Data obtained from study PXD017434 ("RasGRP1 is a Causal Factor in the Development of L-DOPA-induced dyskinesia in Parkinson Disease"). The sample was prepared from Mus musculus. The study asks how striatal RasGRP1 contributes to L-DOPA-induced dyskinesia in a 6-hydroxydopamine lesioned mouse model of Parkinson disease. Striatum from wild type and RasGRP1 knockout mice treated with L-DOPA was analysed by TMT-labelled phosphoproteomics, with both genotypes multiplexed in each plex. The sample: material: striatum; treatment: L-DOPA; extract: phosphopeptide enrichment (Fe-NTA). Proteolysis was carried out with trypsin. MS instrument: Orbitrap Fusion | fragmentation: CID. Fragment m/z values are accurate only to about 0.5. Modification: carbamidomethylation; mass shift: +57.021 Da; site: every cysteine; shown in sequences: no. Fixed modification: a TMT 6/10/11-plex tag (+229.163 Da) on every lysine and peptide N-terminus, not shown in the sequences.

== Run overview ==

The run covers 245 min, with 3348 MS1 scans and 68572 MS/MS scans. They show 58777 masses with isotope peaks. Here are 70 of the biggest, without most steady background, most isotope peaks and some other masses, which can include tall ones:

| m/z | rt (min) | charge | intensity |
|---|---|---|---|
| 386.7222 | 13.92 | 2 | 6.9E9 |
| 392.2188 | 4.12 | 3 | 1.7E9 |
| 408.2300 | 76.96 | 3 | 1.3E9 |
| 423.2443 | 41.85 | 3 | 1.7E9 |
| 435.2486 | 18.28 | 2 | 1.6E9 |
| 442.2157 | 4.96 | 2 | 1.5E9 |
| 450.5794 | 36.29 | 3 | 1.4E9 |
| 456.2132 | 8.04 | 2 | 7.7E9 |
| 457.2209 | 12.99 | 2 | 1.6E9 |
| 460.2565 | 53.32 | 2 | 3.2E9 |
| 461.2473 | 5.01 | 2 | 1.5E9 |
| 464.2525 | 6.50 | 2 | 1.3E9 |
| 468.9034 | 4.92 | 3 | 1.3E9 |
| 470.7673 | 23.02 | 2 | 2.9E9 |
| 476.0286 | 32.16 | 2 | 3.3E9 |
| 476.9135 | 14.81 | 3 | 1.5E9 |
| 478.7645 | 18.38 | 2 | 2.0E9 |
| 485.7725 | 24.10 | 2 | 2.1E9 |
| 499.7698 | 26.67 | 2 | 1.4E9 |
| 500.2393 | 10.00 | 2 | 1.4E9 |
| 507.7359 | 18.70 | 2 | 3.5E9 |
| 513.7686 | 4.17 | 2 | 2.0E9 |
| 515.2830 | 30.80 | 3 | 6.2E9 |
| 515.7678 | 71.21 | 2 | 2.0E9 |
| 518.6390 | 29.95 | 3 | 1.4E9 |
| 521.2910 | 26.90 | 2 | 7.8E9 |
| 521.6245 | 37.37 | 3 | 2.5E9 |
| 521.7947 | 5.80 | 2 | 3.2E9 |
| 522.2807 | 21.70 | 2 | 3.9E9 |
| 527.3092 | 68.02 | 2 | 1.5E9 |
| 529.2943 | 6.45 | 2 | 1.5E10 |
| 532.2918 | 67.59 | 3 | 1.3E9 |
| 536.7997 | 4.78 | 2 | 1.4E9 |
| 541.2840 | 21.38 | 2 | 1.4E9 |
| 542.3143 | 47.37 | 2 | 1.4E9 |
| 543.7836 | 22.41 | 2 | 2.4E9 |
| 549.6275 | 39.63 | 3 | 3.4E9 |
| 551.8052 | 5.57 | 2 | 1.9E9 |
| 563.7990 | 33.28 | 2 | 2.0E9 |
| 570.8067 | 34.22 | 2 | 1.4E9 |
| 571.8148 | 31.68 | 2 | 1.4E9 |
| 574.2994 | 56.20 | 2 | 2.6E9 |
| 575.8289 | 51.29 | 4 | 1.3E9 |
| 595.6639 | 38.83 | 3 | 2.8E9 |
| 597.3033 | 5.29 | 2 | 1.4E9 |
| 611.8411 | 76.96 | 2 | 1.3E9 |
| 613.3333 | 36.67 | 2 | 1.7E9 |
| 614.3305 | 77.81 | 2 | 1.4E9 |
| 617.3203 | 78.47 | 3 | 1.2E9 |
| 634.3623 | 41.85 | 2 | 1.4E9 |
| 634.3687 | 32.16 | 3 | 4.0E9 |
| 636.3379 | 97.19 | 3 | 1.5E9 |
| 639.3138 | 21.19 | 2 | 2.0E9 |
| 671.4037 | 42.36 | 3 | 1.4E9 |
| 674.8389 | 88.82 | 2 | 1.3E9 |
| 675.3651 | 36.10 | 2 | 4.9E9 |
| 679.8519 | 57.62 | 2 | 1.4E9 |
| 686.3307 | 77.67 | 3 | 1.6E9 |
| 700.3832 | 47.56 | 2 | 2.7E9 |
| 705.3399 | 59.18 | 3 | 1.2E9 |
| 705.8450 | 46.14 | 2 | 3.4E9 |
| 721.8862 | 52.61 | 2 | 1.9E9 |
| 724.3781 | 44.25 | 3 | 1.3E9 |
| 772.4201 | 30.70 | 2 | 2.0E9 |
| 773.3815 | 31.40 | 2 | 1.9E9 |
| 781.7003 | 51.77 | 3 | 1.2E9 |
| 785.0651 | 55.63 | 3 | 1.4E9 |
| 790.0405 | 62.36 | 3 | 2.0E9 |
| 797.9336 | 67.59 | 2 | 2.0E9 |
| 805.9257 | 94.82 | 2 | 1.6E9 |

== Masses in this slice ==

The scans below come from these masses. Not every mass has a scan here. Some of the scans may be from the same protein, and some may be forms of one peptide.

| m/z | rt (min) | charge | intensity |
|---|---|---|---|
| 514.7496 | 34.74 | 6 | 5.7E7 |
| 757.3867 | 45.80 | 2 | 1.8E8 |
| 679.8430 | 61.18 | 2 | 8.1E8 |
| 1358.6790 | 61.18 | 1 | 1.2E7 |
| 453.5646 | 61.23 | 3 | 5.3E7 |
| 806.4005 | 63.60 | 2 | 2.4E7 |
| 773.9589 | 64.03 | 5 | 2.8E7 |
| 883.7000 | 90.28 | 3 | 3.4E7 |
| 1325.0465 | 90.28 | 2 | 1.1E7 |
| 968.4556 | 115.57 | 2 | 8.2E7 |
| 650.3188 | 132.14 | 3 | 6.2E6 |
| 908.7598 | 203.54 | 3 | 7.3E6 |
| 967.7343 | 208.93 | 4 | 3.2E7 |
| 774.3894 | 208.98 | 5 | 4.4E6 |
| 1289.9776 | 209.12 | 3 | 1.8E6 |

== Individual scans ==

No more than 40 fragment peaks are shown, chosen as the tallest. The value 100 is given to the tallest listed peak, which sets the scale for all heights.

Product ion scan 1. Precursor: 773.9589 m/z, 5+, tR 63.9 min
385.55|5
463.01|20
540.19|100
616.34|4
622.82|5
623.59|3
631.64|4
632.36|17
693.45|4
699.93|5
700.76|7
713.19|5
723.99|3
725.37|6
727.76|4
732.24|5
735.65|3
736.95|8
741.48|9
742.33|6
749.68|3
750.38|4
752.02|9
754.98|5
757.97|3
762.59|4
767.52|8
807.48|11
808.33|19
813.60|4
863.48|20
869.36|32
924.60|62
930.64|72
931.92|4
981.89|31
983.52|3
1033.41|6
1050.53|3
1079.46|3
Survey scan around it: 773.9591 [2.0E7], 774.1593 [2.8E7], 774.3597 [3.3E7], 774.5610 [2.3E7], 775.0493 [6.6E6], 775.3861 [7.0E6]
Likeliest peptide: RDSDMASHIQQPGGHGNPGPAPSPS(+79.97)PGPGPGPGASER
Assignment confidence: 0.45
Alternative assignments: RDSDMASHIQQPGGHGNPGPAPS(+79.97)PSPGPGPGPGASER (0.40); other (0.15)
The peaks do not settle the modification site.
Source protein: Asc-type amino acid transporter 1 (Slc7a10, P63115)
Ions assigned, taking the likeliest candidate: y10++ 463.01, y12++ 540.19, y6 616.34, y14-H3PO4++ 622.82, y10 924.60, y21++ 981.89

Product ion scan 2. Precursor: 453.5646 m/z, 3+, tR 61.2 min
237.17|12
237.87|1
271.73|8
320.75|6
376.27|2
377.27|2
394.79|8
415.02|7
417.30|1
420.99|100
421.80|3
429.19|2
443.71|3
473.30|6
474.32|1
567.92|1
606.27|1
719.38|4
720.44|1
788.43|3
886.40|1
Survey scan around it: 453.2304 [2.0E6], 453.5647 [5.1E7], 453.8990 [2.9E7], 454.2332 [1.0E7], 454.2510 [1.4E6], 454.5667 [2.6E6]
Likeliest peptide: ECSLS(+79.97)PK
Assignment confidence: 0.99
Source protein: Dematin (Dmtn, Q9WV69)
Ions assigned: y2++ 237.17, y3-H3PO4++ 271.73, y3++ 320.75, y1 376.27, b5-H3PO4++ 394.79, precursor-H3PO4+++ 420.99, y2 473.30, y2 isotope 474.32, b3 606.27, b4 719.38, b4 isotope 720.44, b5-H3PO4 788.43, b5 886.40

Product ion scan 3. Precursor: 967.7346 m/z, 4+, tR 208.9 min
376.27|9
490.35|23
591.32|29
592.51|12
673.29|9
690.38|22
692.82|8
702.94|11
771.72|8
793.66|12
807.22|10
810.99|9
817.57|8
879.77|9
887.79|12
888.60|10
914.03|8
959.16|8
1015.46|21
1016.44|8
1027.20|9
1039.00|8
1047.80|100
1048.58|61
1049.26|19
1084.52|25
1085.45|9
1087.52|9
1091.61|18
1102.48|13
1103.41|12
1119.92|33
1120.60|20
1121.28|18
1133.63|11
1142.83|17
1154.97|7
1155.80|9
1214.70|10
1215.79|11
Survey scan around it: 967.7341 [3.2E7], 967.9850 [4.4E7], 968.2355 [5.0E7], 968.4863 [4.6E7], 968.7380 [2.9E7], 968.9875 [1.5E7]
Likeliest peptide: LQS(+79.97)TEFSPSGSEAGSPGLQIYPYEMLVVTNK
Assignment confidence: 0.45
Alternative assignments: LQST(+79.97)EFSPSGSEAGSPGLQIYPYEMLVVTNK (0.25); LQSTEFS(+79.97)PSGSEAGSPGLQIYPYEMLVVTNK (0.15); other (0.15)
The peaks do not settle the modification site.
Source protein: a variant or close relative of Dematin (Dmtn, Q9WV69)
Ions assigned, taking the likeliest candidate: y1 376.27, y2 490.35, y3 591.32, y3 isotope 592.51, y4 690.38, y11++ 793.66, b15++ or b16-H3PO4++ 887.79, y13++ 914.03, b6 1015.46, b6 isotope 1016.44, y16++ 1047.80, b7-H2O 1084.52, b7 1102.48, y18++ 1119.92, y19++ 1154.97, b21-H2O++ 1214.70

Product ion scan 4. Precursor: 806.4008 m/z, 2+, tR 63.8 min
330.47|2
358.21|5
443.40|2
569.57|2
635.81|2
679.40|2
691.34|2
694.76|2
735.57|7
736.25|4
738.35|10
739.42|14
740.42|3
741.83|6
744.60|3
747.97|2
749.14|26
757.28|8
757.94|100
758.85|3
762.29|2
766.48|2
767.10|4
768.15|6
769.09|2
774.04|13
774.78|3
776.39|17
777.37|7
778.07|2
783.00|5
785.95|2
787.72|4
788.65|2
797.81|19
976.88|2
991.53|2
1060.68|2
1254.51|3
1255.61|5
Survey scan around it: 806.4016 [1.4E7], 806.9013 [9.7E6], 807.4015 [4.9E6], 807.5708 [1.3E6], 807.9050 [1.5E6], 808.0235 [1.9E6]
Likeliest peptide: QPLTS(+79.97)PGSVSSSR
Assignment confidence: 0.65
Alternative assignments: QPLT(+79.97)SPGSVSSSR (0.20)
The peaks do not settle the modification site.
Source protein: Dematin (Dmtn, Q9WV69)
Ions assigned, taking the likeliest candidate: b1 358.21, y7 679.40, b5-H3PO4 738.35, y8 776.39, y8 isotope 777.37, b8-NH3 1060.68, y12 1254.51

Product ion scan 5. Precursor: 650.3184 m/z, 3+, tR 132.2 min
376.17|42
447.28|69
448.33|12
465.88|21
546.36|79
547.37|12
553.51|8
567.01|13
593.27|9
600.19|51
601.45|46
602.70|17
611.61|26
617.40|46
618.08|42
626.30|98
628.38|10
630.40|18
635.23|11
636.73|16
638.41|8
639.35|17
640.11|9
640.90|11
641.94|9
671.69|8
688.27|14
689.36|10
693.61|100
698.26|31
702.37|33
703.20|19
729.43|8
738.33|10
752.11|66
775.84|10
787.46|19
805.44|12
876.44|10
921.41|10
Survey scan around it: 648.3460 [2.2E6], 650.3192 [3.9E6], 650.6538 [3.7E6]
Likeliest peptide: DS(+79.97)SVPGS(+79.97)PSSIVAK
Assignment confidence: 0.60
Alternative assignments: DSS(+79.97)VPGS(+79.97)PSSIVAK (0.20); other (0.20)
The peaks do not settle the modification site.
Source protein: Dematin (Dmtn, Q9WV69), if the peptide is right
Ions assigned, taking the likeliest candidate: y1 376.17, y2 447.28, y2 isotope 448.33, y7++ 465.88, y3 546.36, y3 isotope 547.37, b9-H3PO4++ 553.51, b9-H2O++ 593.27, b4-H3PO4 600.19, b9++ 602.70, precursor-H3PO4+++ 618.08, y10++ 626.30, b10-H2O++ 636.73, b4 698.26, b11++ 702.37, y5-NH3 729.43, b13-H3PO4++ 738.33, b12++ 752.11, b13++ 787.46, b7-H3PO4 921.41

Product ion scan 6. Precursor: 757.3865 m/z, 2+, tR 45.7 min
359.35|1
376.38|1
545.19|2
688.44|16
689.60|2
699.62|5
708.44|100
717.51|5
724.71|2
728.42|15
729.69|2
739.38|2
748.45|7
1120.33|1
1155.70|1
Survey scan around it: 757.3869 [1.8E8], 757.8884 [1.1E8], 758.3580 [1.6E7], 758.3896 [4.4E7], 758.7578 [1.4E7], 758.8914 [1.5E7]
Likeliest peptide: ESVGGS(+79.97)PQSK
Assignment confidence: 0.75
Alternative assignments: ES(+79.97)VGGSPQSK (0.15)
The peaks do not settle the modification site.
Source protein: Dematin (Dmtn, Q9WV69)
Ions assigned, taking the likeliest candidate: y1 376.38, y4 688.44, y4 isotope 689.60, precursor-H3PO4++ 708.44, b6-H3PO4 728.42, precursor-H2O++ 748.45

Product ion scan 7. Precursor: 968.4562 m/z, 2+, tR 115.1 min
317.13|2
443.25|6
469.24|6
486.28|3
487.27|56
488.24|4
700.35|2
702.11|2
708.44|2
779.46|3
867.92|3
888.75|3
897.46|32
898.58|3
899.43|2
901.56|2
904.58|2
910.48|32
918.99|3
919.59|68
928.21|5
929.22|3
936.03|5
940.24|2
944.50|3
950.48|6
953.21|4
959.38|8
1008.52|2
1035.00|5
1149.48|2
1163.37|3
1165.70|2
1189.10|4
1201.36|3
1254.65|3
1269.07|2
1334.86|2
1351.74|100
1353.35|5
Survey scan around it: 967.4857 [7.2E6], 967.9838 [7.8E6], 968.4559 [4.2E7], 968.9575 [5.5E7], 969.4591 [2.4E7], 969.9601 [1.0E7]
Likeliest peptide: STS(+79.97)PPPSPEVWAESR
Assignment confidence: 0.75
Alternative assignments: ST(+79.97)SPPPSPEVWAESR (0.05); other (0.20)
The peaks do not settle the modification site.
Source protein: Dematin (Dmtn, Q9WV69), if the peptide is right
Ions assigned, taking the likeliest candidate: b1 317.13, b3-H3PO4 or y8++ 487.27, b5 779.46, precursor-H3PO4++ 919.59, y11 1254.65, y12 1351.74

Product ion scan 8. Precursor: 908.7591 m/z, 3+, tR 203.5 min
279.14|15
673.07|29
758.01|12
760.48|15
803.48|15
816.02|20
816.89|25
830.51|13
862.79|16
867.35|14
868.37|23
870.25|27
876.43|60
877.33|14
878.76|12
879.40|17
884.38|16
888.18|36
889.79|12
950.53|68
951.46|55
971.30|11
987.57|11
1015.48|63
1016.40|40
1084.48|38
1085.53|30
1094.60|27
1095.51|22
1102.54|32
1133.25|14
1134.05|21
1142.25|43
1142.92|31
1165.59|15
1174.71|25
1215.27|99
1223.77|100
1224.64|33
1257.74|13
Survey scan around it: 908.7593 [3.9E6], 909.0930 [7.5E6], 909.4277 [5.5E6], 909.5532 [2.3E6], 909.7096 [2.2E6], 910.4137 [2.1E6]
Likeliest peptide: LQS(+79.97)TEFSPSGSEAGSPGLQIYPY
Assignment confidence: 0.65
Alternative assignments: LQST(+79.97)EFSPSGSEAGSPGLQIYPY (0.25)
The peaks do not settle the modification site.
Source protein: a variant or close relative of Dematin (Dmtn, Q9WV69)
Ions assigned, taking the likeliest candidate: y2 279.14, b13++ 816.02, b5 868.37, precursor-H3PO4+++ 876.43, b15++ 888.18, y8 950.53, b6 1015.48, b6 isotope 1016.40, b7-H2O 1084.48, y10 1094.60, y10 isotope 1095.51, b7 1102.54, b20-H2O++ 1133.25, b20++ 1142.25, y11 1165.59, b21-H3PO4++ 1174.71, b21++ 1223.77

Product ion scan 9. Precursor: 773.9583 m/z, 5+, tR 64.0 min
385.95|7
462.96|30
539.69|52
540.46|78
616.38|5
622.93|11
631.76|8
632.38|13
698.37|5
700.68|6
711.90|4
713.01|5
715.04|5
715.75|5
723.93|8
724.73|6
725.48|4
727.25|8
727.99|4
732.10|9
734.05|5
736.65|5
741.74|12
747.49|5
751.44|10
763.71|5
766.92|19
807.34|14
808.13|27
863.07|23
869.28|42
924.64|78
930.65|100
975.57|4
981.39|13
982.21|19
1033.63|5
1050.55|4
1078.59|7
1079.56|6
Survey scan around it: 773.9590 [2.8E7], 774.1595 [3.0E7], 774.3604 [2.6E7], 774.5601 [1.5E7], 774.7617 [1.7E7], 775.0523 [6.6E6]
Likeliest peptide: RDSDMASHIQQPGGHGNPGPAPS(+79.97)PSPGPGPGPGASER
Assignment confidence: 0.50
Alternative assignments: RDSDMASHIQQPGGHGNPGPAPSPS(+79.97)PGPGPGPGASER (0.30); other (0.20)
The peaks do not settle the modification site.
Source protein: Asc-type amino acid transporter 1 (Slc7a10, P63115)
Ions assigned, taking the likeliest candidate: y10++ 462.96, y12++ 539.69, y6 616.38, y14++ 631.76, y16-H3PO4++ 715.04, y10 or y20++ 924.64, y11 981.39, y21++ 982.21, y12 1078.59, y12 isotope 1079.56

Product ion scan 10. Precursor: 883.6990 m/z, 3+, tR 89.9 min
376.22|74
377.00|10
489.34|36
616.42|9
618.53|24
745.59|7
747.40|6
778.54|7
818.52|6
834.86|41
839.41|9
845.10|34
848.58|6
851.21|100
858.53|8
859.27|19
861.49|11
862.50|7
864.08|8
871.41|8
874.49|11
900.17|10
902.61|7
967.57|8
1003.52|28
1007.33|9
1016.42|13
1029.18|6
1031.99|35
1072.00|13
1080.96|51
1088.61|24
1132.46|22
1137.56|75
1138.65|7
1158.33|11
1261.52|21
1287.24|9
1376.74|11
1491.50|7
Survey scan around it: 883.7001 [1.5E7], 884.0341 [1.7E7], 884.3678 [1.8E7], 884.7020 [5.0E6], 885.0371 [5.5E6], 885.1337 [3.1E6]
Likeliest peptide: GAEEEEEEEDDDS(+79.97)EEEIK
Assignment confidence: 0.99
Source protein: Dematin (Dmtn, Q9WV69)
Ions assigned: y1 376.22, y2 489.34, b4 616.42, y3 618.53, b5 745.59, y4 747.40, y12-H3PO4++ 839.41, precursor-H3PO4+++ 851.21, y5-H2O 858.53, b6 874.49, b14-H3PO4++ 902.61, b15-H3PO4++ 967.57, b7 1003.52, b15-H2O++ 1007.33, b15++ 1016.42, b16-H3PO4++ 1031.99, b16-H2O++ 1072.00, b16++ 1080.96, b17-H3PO4++ 1088.61, b8 1132.46, b17++ 1137.56, y7 1158.33, b9 1261.52, b10 1376.74, b11 1491.50

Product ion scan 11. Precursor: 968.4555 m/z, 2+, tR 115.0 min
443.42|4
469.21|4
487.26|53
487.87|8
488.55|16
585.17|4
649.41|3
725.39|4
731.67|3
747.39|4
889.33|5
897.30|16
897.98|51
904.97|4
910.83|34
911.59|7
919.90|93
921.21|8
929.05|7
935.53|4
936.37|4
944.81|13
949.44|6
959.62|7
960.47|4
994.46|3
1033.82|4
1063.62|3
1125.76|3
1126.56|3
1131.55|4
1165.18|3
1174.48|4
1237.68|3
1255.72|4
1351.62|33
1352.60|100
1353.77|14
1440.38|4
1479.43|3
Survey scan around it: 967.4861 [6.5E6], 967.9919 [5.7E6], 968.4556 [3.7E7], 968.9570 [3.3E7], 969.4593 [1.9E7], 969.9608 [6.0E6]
Likeliest peptide: STS(+79.97)PPPSPEVWAESR
Assignment confidence: 0.40
Alternative assignments: S(+79.97)TSPPPSPEVWAESR (0.10); ST(+79.97)SPPPSPEVWAESR (0.05); other (0.45)
The peaks do not settle the modification site.
Source protein: Dematin (Dmtn, Q9WV69), if the peptide is right
Ions assigned, taking the likeliest candidate: b3-H3PO4 or y8++ 487.26, b3 585.17, y6 747.39, precursor-H3PO4++ 919.90, a7 935.53, precursor-H2O++ 959.62, y11-NH3 1237.68, y12 1351.62

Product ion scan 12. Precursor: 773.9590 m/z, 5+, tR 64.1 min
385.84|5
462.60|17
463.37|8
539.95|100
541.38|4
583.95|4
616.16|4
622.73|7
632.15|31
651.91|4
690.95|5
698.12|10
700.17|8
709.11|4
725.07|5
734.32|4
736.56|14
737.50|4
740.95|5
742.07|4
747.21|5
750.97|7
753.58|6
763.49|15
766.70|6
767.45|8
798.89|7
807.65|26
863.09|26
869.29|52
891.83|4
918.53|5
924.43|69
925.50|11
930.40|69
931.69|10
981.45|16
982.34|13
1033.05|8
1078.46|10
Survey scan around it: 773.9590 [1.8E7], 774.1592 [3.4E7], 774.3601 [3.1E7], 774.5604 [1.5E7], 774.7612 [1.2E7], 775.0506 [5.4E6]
Likeliest peptide: RDSDMASHIQQPGGHGNPGPAPS(+79.97)PSPGPGPGPGASER
Assignment confidence: 0.40
Alternative assignments: RDSDMASHIQQPGGHGNPGPAPSPS(+79.97)PGPGPGPGASER (0.40); RDSDMAS(+79.97)HIQQPGGHGNPGPAPSPSPGPGPGPGASER (0.05); other (0.15)
The peaks do not settle the modification site.
Source protein: Asc-type amino acid transporter 1 (Slc7a10, P63115)
Ions assigned, taking the likeliest candidate: y8++ 385.84, y12++ 539.95, y6 616.16, y14++ 632.15, y10 924.43, y10 isotope 925.50, b25+++ 930.40, y11 981.45, y12 1078.46

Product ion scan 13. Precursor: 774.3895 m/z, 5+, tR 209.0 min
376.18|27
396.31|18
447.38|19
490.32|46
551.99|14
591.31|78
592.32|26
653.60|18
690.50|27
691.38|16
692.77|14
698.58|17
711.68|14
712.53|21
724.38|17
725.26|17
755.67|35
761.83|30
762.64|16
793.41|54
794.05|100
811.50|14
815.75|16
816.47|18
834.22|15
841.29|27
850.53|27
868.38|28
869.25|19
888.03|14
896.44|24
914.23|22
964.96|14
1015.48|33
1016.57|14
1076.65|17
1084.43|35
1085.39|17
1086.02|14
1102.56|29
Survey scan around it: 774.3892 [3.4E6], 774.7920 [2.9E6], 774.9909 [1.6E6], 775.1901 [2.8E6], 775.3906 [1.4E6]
Likeliest peptide: LQS(+79.97)TEFSPSGSEAGSPGLQIYPYEMLVVTNK
Assignment confidence: 0.45
Alternative assignments: LQST(+79.97)EFSPSGSEAGSPGLQIYPYEMLVVTNK (0.20); LQSTEFS(+79.97)PSGSEAGSPGLQIYPYEMLVVTNK (0.15); other (0.20)
The peaks do not settle the modification site.
Source protein: a variant or close relative of Dematin (Dmtn, Q9WV69)
Ions assigned, taking the likeliest candidate: y1 376.18, y2 490.32, y3 591.31, y3 isotope 592.32, y4 690.50, y11++ 793.41, b5 868.38, b5 isotope 869.25, y13++ 914.23, b17++ 964.96, b6 1015.48, b6 isotope 1016.57, b19-H2O++ 1076.65, b7-H2O 1084.43, b7-H2O isotope 1085.39, b7 1102.56

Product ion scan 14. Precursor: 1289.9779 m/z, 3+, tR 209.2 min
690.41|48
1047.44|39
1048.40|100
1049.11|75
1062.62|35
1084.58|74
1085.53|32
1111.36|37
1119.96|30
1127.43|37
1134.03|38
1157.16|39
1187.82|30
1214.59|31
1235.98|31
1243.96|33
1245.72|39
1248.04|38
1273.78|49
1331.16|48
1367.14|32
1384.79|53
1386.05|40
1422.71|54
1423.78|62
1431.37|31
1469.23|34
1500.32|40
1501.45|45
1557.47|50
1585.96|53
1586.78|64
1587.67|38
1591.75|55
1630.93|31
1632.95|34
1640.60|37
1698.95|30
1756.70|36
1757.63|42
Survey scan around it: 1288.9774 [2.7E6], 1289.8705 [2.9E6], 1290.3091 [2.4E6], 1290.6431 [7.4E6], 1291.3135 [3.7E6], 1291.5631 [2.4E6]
Likeliest peptide: LQSTEFS(+79.97)PSGSEAGSPGLQIYPYEMLVVTNK
Assignment confidence: 0.30
Alternative assignments: LQS(+79.97)TEFSPSGSEAGSPGLQIYPYEMLVVTNK (0.10); LQSTEFSPSGSEAGS(+79.97)PGLQIYPYEMLVVTNK (0.10); LQST(+79.97)EFSPSGSEAGSPGLQIYPYEMLVVTNK (0.05); other (0.45)
The peaks do not settle the modification site.
Source protein: a variant or close relative of Dematin (Dmtn, Q9WV69), if the peptide is right
Ions assigned, taking the likeliest candidate: y4 690.41, y16++ 1047.44, y18++ 1119.96, y10 1422.71, y11 1585.96, y11 isotope 1586.78, y12 1698.95

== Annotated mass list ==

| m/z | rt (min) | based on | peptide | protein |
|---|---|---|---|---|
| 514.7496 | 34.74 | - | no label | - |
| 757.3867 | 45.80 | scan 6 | ESVGGS(+79.97)PQSK (site uncertain) | Dmtn |
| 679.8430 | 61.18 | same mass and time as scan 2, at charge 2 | ECSLS(+79.97)PK | Dmtn |
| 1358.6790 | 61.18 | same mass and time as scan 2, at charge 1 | ECSLS(+79.97)PK | Dmtn |
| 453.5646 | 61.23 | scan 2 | ECSLS(+79.97)PK | Dmtn |
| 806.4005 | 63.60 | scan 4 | QPLTS(+79.97)PGSVSSSR (site uncertain) | Dmtn |
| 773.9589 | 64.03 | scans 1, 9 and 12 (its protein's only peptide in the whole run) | RDSDMASHIQQPGGHGNPGPAPS(+79.97)PSPGPGPGPGASER (site uncertain) | Slc7a10 (rests on one peptide) |
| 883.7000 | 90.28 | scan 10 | GAEEEEEEEDDDS(+79.97)EEEIK | Dmtn |
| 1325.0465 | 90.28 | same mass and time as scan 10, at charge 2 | GAEEEEEEEDDDS(+79.97)EEEIK | Dmtn |
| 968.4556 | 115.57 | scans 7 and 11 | STS(+79.97)PPPSPEVWAESR (uncertain) | Dmtn, if the peptide is right |
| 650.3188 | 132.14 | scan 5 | DS(+79.97)SVPGS(+79.97)PSSIVAK (uncertain) | Dmtn, if the peptide is right |
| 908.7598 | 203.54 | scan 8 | LQS(+79.97)TEFSPSGSEAGSPGLQIYPY (site uncertain) | a variant or close relative of Dmtn |
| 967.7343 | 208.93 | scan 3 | LQS(+79.97)TEFSPSGSEAGSPGLQIYPYEMLVVTNK (site uncertain) | a variant or close relative of Dmtn |
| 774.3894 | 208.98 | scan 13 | LQS(+79.97)TEFSPSGSEAGSPGLQIYPYEMLVVTNK (site uncertain) | a variant or close relative of Dmtn |
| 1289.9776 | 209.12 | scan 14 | LQSTEFS(+79.97)PSGSEAGSPGLQIYPYEMLVVTNK (only a guess) | a variant or close relative of Dmtn, if the peptide is right |

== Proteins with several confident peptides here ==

- Scans 2, 3, 4, 6, 8, 10 and 13: 6 peptides of Dematin (Dmtn, Q9WV69) or of its close relatives. Scans 5, 7, 11 and 14 may belong here too.